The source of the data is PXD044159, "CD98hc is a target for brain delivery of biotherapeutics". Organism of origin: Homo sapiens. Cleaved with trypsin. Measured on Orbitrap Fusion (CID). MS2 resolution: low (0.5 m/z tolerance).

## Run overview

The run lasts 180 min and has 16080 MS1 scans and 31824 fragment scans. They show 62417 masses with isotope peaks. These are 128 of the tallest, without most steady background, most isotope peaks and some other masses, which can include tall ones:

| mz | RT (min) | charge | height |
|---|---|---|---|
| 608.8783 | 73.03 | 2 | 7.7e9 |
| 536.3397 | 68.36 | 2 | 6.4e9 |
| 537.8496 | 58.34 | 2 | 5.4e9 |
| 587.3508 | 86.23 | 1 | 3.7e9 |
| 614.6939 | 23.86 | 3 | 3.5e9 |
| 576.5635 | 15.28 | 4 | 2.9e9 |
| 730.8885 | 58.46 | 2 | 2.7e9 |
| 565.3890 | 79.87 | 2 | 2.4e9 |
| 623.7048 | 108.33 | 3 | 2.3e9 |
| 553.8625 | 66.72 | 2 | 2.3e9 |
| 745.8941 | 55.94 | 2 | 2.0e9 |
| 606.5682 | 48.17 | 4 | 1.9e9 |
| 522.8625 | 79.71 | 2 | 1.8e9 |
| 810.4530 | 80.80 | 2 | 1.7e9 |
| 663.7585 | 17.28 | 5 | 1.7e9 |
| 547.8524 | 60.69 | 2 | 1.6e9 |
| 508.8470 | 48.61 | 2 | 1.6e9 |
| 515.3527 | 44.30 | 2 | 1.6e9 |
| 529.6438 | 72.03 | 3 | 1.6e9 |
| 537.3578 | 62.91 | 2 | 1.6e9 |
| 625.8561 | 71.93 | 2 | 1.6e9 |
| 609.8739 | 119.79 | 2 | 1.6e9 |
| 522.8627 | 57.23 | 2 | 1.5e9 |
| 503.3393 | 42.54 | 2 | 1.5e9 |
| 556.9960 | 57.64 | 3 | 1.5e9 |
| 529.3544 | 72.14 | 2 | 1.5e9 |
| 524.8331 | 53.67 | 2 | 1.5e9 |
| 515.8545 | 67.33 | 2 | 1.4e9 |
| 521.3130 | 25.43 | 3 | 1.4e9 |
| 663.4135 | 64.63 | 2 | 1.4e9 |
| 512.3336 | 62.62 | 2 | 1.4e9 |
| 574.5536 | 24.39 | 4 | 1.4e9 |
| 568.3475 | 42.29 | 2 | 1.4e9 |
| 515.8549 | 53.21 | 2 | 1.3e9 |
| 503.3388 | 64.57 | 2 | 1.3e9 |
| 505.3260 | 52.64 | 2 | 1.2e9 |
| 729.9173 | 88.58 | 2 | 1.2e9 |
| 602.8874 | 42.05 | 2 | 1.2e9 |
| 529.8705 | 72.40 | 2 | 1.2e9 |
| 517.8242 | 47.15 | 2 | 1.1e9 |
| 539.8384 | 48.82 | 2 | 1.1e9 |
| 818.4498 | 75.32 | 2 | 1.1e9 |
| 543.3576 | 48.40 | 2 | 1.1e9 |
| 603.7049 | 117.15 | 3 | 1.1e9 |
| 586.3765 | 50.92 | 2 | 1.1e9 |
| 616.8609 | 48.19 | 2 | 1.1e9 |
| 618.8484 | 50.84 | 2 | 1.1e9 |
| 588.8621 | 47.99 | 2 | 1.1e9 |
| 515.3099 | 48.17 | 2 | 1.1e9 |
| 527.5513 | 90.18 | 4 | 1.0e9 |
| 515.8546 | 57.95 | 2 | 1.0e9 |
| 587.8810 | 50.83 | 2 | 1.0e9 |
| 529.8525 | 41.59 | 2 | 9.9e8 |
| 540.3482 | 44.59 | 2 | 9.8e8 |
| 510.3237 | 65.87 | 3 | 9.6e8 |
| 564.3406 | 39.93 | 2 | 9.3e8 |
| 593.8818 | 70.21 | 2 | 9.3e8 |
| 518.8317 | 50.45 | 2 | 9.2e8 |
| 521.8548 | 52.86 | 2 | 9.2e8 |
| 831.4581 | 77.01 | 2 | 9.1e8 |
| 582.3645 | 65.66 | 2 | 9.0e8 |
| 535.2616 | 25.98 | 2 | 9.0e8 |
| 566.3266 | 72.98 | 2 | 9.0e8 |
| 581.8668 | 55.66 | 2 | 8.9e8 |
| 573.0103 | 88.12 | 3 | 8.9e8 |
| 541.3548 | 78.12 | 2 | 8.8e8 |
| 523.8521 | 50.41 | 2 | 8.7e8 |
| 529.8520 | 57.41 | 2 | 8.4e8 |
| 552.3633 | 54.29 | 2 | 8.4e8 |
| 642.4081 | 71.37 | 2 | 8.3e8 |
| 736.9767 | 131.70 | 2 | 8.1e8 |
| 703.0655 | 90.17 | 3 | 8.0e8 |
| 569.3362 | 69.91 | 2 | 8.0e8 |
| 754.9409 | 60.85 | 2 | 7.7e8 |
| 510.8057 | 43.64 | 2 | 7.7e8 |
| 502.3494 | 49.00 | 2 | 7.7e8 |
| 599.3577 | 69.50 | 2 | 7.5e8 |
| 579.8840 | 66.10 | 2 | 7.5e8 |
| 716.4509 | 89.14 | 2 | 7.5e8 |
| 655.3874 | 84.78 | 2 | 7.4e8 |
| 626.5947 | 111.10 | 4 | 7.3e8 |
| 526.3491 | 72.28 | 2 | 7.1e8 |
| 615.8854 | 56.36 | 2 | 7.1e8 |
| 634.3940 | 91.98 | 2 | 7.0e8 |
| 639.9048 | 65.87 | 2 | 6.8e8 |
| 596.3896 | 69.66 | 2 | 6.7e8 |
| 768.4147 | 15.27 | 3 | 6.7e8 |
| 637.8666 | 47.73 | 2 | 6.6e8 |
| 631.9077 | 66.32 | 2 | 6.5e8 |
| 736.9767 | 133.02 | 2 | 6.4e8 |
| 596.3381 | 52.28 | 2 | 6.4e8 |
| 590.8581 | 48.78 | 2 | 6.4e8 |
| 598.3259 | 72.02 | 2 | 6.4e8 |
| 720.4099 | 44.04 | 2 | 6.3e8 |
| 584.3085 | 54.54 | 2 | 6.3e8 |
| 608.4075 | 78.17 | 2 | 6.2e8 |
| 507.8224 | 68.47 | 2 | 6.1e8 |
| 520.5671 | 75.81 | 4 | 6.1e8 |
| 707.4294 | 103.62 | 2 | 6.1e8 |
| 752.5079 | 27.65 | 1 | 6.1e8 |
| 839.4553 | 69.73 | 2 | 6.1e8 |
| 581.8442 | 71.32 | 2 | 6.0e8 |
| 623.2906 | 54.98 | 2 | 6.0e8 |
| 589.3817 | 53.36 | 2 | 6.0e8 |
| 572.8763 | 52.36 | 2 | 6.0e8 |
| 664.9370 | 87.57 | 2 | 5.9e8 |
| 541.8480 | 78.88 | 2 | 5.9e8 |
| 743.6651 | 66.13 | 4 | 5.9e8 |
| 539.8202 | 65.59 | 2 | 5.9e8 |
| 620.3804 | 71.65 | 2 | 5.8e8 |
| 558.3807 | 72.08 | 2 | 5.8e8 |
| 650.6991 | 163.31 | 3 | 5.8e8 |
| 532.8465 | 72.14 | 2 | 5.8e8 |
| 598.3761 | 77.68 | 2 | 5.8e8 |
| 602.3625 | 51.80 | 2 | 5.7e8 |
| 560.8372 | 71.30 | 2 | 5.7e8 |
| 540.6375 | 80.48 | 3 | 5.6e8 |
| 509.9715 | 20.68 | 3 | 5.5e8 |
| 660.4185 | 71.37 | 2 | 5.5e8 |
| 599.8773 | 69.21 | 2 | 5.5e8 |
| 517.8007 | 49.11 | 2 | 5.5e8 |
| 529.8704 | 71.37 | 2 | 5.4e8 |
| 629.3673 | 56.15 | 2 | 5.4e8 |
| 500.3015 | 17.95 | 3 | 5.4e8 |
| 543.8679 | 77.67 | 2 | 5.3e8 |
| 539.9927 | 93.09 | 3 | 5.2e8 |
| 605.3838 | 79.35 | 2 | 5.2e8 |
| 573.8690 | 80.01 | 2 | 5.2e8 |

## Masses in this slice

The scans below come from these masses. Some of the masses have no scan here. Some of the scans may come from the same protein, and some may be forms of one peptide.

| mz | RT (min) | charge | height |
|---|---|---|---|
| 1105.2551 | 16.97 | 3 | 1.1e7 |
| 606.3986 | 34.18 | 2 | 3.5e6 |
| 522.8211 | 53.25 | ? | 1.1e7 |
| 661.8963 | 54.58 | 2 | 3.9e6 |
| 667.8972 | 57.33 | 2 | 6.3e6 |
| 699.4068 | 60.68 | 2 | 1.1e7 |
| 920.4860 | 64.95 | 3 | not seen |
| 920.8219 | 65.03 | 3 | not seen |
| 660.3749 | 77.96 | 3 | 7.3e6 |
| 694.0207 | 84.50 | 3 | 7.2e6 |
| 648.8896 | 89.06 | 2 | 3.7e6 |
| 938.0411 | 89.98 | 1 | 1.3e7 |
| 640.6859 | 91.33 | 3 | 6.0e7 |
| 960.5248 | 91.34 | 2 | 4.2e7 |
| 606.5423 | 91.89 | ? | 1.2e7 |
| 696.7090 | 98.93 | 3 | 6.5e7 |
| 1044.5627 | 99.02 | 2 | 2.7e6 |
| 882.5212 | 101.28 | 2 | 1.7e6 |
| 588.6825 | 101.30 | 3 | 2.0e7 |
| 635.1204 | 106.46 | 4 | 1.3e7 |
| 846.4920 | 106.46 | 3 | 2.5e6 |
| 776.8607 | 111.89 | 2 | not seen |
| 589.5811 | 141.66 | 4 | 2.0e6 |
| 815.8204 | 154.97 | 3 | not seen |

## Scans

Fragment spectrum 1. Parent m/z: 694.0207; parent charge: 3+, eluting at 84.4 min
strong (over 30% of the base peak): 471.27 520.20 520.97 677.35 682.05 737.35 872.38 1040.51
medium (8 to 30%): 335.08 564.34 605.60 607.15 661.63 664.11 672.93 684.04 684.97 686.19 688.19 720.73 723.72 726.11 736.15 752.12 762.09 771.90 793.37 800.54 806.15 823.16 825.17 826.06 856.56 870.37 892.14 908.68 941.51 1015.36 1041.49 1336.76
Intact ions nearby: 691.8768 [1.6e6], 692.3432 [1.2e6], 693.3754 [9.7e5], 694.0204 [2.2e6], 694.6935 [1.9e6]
Fragment assignments: 520.97 (b8++ or y9++) | 520.20 (y4) | 1040.51 (b8) | 471.27 (b2) | 737.35 (b12++) | 607.15 (y5) | 335.08 (y2) | 564.34 (b9++) | 800.54 (b14-H2O++) | 941.51 (b7) | 825.17 (y7) | 1041.49 (b8 iso1) | 771.90 (b13-H2O++) | 688.19 (p-H2O+++) | 826.06 (y7 iso1) | 870.37 (b6) | 605.60 (y11++)
Ranked matches:
- (tmt)-QLNTAIAVSQMSSGQC(cam)R - confident

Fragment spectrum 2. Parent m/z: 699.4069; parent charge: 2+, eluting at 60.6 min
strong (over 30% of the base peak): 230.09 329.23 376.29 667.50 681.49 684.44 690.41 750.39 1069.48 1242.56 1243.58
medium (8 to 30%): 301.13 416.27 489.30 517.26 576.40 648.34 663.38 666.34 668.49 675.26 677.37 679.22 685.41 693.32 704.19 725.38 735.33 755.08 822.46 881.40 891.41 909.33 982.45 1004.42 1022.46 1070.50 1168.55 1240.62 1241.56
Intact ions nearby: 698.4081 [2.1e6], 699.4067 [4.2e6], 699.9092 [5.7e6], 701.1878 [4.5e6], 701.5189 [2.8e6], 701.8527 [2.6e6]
Fragment assignments: 1069.48 (y8) | 690.41 (p-H2O++) | 376.29 (y1) | 750.39 (y5) | 329.23 (b1) | 881.40 (y6) | 1004.42 (b8-H2O) | 301.13 (a1) | 648.34 (b4) | 489.30 (y2 or a3) | 982.45 (y7) | 576.40 (y3) | 517.26 (b3) | 735.33 (b5) | 909.33 (b7) | 663.38 (y4) | 1022.46 (b8) | 822.46 (b6) | 416.27 (b2) | 891.41 (b7-H2O) | 1070.50 (y8 iso1)
Ranked matches:
- (tmt)-VSTMSSSIK(tmt) - confident

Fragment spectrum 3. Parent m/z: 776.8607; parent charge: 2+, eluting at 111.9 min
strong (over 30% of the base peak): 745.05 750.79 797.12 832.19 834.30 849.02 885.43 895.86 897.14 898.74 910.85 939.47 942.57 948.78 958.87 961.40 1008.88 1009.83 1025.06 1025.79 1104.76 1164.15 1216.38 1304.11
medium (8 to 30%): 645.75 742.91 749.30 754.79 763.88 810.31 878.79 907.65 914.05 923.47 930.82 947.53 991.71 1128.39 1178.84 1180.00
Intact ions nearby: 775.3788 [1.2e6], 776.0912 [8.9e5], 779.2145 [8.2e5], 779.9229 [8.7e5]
Fragment assignments: -
Ranked matches: unassigned

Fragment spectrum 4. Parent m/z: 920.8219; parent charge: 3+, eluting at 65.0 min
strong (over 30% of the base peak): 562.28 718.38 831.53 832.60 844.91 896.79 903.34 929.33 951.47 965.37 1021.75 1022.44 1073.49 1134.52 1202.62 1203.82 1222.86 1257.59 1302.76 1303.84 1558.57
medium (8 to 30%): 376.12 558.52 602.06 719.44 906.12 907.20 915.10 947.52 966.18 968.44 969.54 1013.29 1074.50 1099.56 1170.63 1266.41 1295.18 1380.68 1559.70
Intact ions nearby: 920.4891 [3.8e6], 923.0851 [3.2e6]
Fragment assignments: 718.38 (y5) | 831.53 (y6) | 1021.75 (b16++) | 1202.62 (y9) | 965.37 (b15++) | 903.34 (b6) | 832.60 (y6 iso1) | 929.33 (y15++) | 951.47 (y7-NH3) | 1203.82 (y9 iso1) | 896.79 (b14++) | 562.28 (y3) | 1170.63 (b9) | 719.44 (y5 iso1) | 1099.56 (b18++) | 376.12 (y1) | 602.06 (y9++) | 968.44 (y7)
Ranked matches:
- (tmt)-SPQC(cam)SNPGLC(cam)VQPHHIGVSVK(tmt) picked at isotope +1 - fairly confident

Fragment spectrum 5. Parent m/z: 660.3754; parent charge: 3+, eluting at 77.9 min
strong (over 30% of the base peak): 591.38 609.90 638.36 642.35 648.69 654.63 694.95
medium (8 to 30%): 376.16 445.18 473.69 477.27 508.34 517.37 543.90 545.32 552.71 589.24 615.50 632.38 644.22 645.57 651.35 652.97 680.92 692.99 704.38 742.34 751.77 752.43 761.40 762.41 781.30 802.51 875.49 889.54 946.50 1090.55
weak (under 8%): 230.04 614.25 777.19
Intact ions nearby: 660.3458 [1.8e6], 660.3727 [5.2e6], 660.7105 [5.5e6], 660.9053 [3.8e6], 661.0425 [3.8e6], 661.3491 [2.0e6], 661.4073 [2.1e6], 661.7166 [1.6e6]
Fragment assignments: 654.63 (p-H2O+++) | 591.38 (y3) | 694.95 (b11++) | 638.36 (b10++) | 609.90 (b9++) | 752.43 (b4 or y12++) | 589.24 (b3) | 751.77 (b12++) | 875.49 (y6) | 761.40 (y5) | 517.37 (y8++ or b7++) | 477.27 (y2) | 473.69 (y7++ or b6++) | 543.90 (b8-H2O++) | 552.71 (b8++) | 376.16 (y1) | 445.18 (b5++) | 946.50 (b6 or y7) | 889.54 (b5) | 1090.55 (y9) | 704.38 (y4) | 508.34 (b7-H2O++ or y8-H2O++) | 802.51 (b13++) | 614.25 (y10++)
Ranked matches:
- (tmt)-VFIYHGSANGINTK(tmt) - confident

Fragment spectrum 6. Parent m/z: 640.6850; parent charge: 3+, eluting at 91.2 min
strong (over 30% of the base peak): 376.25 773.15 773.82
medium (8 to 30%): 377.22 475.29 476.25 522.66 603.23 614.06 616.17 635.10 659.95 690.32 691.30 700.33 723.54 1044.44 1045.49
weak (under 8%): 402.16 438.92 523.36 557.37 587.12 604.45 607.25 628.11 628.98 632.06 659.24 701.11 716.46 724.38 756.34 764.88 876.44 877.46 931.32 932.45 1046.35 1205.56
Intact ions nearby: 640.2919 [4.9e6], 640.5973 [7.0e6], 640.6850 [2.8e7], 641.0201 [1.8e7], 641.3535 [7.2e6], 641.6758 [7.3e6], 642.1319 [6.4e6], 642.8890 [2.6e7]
Fragment assignments: 773.15 (b13++) | 376.25 (y1) | 690.32 (b5) | 603.23 (y3 or b10++) | 475.29 (y2) | 616.17 (y9++) | 377.22 (y1 iso1) | 723.54 (b12++) | 691.30 (b5 iso1) | 1044.44 (b9) | 522.66 (b9++) | 876.44 (y5) | 402.16 (b2) | 659.24 (b11++) | 438.92 (y5++) | 931.32 (b8) | 716.46 (y4) | 932.45 (b8 iso1)
Ranked matches:
- (tmt)-TAC(cam)GAPSGIC(cam)LQVK(tmt) - confident

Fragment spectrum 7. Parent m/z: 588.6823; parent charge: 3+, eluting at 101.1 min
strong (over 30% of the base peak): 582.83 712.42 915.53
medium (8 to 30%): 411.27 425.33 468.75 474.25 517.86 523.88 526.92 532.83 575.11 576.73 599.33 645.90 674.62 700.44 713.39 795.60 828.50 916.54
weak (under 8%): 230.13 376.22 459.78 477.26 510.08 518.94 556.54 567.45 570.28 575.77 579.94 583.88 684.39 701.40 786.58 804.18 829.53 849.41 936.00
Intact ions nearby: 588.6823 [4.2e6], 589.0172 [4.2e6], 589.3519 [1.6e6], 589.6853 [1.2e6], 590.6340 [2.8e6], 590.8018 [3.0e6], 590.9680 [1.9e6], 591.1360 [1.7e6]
Fragment assignments: 582.83 (p-H2O+++) | 712.42 (b5) | 915.53 (y8) | 425.33 (b6++) | 468.75 (b7++) | 532.83 (b8++) | 526.92 (y9++) | 523.88 (b8-H2O++) | 599.33 (b4) | 474.25 (y4) | 916.54 (y8 iso1) | 700.44 (y6) | 795.60 (b13++) | 828.50 (y7) | 645.90 (b10++) | 713.39 (b5 iso1) | 517.86 (y9-H2O++) | 674.62 (b11++) | 829.53 (y7 iso1) | 570.28 (y5-NH3) | 701.40 (y6 iso1) | 459.78 (b7-H2O++) | 786.58 (b13-H2O++) | 849.41 (b6)
Ranked matches:
- (tmt)-ALANIHSQLLGLER - confident

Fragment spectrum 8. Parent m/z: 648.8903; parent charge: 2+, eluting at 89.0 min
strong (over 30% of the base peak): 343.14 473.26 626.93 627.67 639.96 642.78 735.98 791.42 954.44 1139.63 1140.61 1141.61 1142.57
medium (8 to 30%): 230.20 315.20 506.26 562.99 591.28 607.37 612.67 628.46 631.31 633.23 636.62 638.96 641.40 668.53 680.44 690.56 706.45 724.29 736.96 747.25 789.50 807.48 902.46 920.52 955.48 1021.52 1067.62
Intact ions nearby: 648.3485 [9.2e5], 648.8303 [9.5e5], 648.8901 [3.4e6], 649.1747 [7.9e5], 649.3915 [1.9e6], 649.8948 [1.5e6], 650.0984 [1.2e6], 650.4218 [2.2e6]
Fragment assignments: 954.44 (y8) | 639.96 (p-H2O++) | 473.26 (y4-NH3) | 343.14 (b1) | 791.42 (y7) | 807.48 (b5) | 706.45 (b4) | 920.52 (b6) | 607.37 (b3) | 1021.52 (b7) | 955.48 (y8 iso1) | 902.46 (b6-H2O) | 506.26 (b2) | 315.20 (a1) | 591.28 (y5) | 789.50 (b5-H2O)
Ranked matches:
- (tmt)-LYTVTITTR - confident

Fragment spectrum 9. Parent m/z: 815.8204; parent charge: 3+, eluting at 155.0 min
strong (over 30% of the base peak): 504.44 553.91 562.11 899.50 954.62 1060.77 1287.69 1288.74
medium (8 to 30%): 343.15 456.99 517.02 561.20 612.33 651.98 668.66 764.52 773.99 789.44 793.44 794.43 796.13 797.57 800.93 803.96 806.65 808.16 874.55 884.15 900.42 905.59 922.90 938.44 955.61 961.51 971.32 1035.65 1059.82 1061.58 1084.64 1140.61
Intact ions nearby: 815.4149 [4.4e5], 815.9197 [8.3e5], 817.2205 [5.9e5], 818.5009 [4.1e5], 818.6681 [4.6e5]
Fragment assignments: -
Ranked matches: no peptide assigned

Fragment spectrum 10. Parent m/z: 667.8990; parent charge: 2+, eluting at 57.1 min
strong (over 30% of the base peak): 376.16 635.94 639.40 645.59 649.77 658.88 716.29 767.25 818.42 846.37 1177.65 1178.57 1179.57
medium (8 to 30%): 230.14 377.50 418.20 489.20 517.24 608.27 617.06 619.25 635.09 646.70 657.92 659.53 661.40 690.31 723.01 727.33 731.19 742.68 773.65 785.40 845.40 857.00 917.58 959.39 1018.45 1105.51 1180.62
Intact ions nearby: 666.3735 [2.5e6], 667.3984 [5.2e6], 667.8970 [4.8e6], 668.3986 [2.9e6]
Fragment assignments: 658.88 (p-H2O++) | 818.42 (y6) | 376.16 (y1) | 716.29 (b6) | 690.31 (y4) | 1018.45 (y8) | 619.25 (y3) | 517.24 (b3) | 418.20 (b2) | 489.20 (a3) | 917.58 (y7) | 959.39 (b8)
Ranked matches:
- (tmt)-STVGAAGWK(tmt) - fairly confident

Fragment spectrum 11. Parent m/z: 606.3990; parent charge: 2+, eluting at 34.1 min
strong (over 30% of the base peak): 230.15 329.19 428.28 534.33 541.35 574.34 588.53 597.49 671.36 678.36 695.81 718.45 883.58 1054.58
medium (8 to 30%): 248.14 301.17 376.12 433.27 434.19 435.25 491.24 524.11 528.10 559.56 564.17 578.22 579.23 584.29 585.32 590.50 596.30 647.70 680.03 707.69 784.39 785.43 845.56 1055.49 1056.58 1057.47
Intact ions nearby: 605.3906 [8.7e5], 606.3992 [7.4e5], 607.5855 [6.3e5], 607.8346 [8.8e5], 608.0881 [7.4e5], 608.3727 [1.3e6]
Fragment assignments: 597.49 (p-H2O++) | 671.36 (y4) | 541.35 (b3) | 428.28 (b2) | 534.33 (y3) | 329.19 (b1) | 883.58 (y6) | 678.36 (b4) | 784.39 (y5) | 433.27 (y2) | 376.12 (y1) | 301.17 (a1) | 785.43 (y5 iso1)
Ranked matches:
- (tmt)-VVLHTGK(tmt) - confident

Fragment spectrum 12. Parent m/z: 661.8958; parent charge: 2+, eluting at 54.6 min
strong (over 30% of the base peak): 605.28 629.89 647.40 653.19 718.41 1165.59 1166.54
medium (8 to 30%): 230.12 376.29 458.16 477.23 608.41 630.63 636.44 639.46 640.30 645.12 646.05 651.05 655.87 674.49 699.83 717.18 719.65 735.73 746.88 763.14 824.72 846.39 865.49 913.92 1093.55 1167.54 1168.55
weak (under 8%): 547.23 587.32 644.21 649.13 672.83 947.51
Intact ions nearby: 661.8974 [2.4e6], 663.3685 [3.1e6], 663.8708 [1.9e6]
Fragment assignments: 653.19 (p-H2O++) | 718.41 (y4) | 605.28 (b3 or y3) | 477.23 (y2) | 846.39 (b5) | 376.29 (y1) | 865.49 (y5) | 458.16 (b2) | 947.51 (b6)
Ranked matches:
- (tmt)-NNFIQTK(tmt) - confident

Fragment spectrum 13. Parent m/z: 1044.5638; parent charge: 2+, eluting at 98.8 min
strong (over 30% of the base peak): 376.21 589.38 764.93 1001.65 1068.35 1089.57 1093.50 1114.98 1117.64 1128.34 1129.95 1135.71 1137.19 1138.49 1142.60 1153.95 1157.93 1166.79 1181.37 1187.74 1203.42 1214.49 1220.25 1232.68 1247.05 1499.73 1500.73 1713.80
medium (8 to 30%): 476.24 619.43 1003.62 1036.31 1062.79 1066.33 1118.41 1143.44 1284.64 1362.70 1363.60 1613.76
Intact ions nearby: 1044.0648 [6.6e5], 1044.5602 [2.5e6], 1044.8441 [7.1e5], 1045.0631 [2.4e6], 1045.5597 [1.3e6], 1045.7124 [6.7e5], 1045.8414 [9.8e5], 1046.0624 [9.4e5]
Fragment assignments: 1001.65 (y7) | 376.21 (y1) | 589.38 (b3) | 1499.73 (y11) | 476.24 (b2) | 1362.70 (y10) | 619.43 (y4) | 1363.60 (y10 iso1)
Ranked matches:
- (tmt)-FVIHC(cam)NSPVWGADK(tmt) - fairly confident

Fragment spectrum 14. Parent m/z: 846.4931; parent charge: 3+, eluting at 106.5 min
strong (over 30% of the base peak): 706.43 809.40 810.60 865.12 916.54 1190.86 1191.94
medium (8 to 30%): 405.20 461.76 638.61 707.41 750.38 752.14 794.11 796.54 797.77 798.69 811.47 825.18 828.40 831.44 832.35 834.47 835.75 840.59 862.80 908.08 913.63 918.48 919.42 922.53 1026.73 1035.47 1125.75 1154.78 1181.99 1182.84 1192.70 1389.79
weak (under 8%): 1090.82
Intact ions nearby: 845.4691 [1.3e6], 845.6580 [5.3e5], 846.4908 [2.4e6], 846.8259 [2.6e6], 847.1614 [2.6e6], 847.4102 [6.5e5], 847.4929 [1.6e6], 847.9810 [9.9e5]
Fragment assignments: 916.54 (b12++) | 706.43 (y6) | 810.60 (b10++) | 865.12 (y13++) | 809.40 (b5) | 918.48 (y8) | 752.14 (y11++) | 707.41 (y6 iso1) | 405.20 (b5++) | 1181.99 (b17++) | 1026.73 (y16++) | 1035.47 (b7) | 840.59 (p-H2O+++) | 1125.75 (b16++) | 919.42 (y8 iso1) | 922.53 (b6 or y14++) | 461.76 (b6++) | 638.61 (y9++) | 913.63 (y14-H2O++) | 1389.79 (y10) | 1090.82 (y17++)
Ranked matches:
- (tmt)-QQAHDLLINK(tmt)PDGTFLLR - confident

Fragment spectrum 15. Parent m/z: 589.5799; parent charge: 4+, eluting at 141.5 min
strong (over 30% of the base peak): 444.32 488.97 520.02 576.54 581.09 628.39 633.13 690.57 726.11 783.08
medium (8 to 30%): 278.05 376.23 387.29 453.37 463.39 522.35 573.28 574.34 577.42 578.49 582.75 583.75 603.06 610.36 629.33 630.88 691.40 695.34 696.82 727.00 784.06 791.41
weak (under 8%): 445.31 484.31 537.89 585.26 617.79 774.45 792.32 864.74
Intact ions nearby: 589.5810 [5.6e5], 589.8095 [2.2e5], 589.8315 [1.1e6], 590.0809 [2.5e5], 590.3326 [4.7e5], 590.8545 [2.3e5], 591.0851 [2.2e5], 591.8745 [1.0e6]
Fragment assignments: 690.57 (y11++) | 576.54 (y9++) | 726.11 (y12++) | 488.97 (b7++) | 783.08 (y13++) | 633.13 (y10++) | 628.39 (b4) | 520.02 (y8++) | 444.32 (b2) | 610.36 (b4-H2O) | 522.35 (y13+++) | 791.41 (b5) | 463.39 (y7++) | 603.06 (b9++) | 629.33 (b4 iso1) | 792.32 (b5 iso1) | 864.74 (y14++) | 445.31 (b2 iso1) | 484.31 (y12+++) | 585.26 (p-H2O++++)
Ranked matches:
- (tmt)-LTPSYNADILLSHLHYLR - confident

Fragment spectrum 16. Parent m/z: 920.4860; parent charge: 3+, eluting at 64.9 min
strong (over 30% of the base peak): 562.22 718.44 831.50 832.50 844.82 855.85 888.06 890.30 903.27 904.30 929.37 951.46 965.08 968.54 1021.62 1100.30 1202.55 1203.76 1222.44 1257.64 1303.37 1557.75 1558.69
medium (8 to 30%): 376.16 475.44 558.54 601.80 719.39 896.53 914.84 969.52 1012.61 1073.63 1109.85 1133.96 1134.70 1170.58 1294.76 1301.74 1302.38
Fragment assignments: 718.44 (y5) | 1021.62 (b16++) | 965.08 (b15++) | 831.50 (y6) | 1222.44 (y20++) | 1557.75 (b12) | 1202.55 (y9) | 1558.69 (b12 iso1) | 903.27 (b6) | 929.37 (y15++) | 968.54 (y7) | 832.50 (y6 iso1) | 562.22 (y3) | 904.30 (b6 iso1) | 719.39 (y5 iso1) | 601.80 (y9++) | 376.16 (y1) | 969.52 (y7 iso1) | 1170.58 (b9) | 896.53 (b14++) | 914.84 (p-H2O+++) | 1109.85 (y18++) | 1133.96 (b19-H2O++) | 475.44 (y2) | 1012.61 (b16-H2O++)
Ranked matches:
- (tmt)-SPQC(cam)SNPGLC(cam)VQPHHIGVSVK(tmt) - confident

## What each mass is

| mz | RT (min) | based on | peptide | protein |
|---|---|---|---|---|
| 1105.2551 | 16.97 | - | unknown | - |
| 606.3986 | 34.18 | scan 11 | (tmt)-VVLHTGK(tmt) | HIP1R |
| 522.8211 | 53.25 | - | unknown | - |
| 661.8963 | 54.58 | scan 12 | (tmt)-NNFIQTK(tmt) | PTPRB |
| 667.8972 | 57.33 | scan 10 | (tmt)-STVGAAGWK(tmt) | DUT |
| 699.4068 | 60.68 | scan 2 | (tmt)-VSTMSSSIK(tmt) | MACROH2A1 |
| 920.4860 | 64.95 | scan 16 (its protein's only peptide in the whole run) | (tmt)-SPQC(cam)SNPGLC(cam)VQPHHIGVSVK(tmt) | NFIA (rests on one peptide) |
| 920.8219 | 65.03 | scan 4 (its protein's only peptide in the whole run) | (tmt)-SPQC(cam)SNPGLC(cam)VQPHHIGVSVK(tmt) picked at isotope +1 | NFIA (rests on one peptide) |
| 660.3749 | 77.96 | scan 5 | (tmt)-VFIYHGSANGINTK(tmt) | ITGA6 |
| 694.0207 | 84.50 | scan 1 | (tmt)-QLNTAIAVSQMSSGQC(cam)R | HIP1R |
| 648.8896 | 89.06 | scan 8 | (tmt)-LYTVTITTR | PTPRB |
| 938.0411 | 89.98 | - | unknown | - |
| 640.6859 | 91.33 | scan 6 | (tmt)-TAC(cam)GAPSGIC(cam)LQVK(tmt) | ITGA6 |
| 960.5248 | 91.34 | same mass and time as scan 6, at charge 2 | (tmt)-TAC(cam)GAPSGIC(cam)LQVK(tmt) | ITGA6 |
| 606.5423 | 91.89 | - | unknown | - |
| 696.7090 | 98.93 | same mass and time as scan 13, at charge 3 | (tmt)-FVIHC(cam)NSPVWGADK(tmt) | MACROH2A1 |
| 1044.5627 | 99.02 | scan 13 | (tmt)-FVIHC(cam)NSPVWGADK(tmt) | MACROH2A1 |
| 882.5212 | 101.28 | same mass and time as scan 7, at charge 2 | (tmt)-ALANIHSQLLGLER | TTYH1 |
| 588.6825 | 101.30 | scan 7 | (tmt)-ALANIHSQLLGLER | TTYH1 |
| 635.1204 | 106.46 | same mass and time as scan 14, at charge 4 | (tmt)-QQAHDLLINK(tmt)PDGTFLLR | STAT5A (or a close relative) |
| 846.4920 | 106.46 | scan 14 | (tmt)-QQAHDLLINK(tmt)PDGTFLLR | STAT5A (or a close relative) |
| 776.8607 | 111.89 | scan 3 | unknown | - |
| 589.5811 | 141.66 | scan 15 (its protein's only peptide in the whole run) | (tmt)-LTPSYNADILLSHLHYLR | ERG (rests on one peptide) |
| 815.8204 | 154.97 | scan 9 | unknown | - |

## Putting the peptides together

- Scans 1 and 11: 2 peptides of Huntingtin-interacting protein 1-related protein (HIP1R, O75146). These scans cover residues 196-212 and 893-899 of its 1068 residues.
- Scans 2 and 13: 2 peptides of Core histone macro-H2A.1 (MACROH2A1, O75367). These scans cover residues 269-282 and 336-344 of its 369 residues.
- Scans 5 and 6: 2 peptides of Integrin alpha-6 (ITGA6, P23229). These scans cover residues 446-459 and 526-539 of its 1130 residues.
- Scans 8 and 12: 2 peptides of Receptor-type tyrosine-protein phosphatase beta (PTPRB, P23467). These scans cover residues 707-715 and 770-776 of its 1997 residues.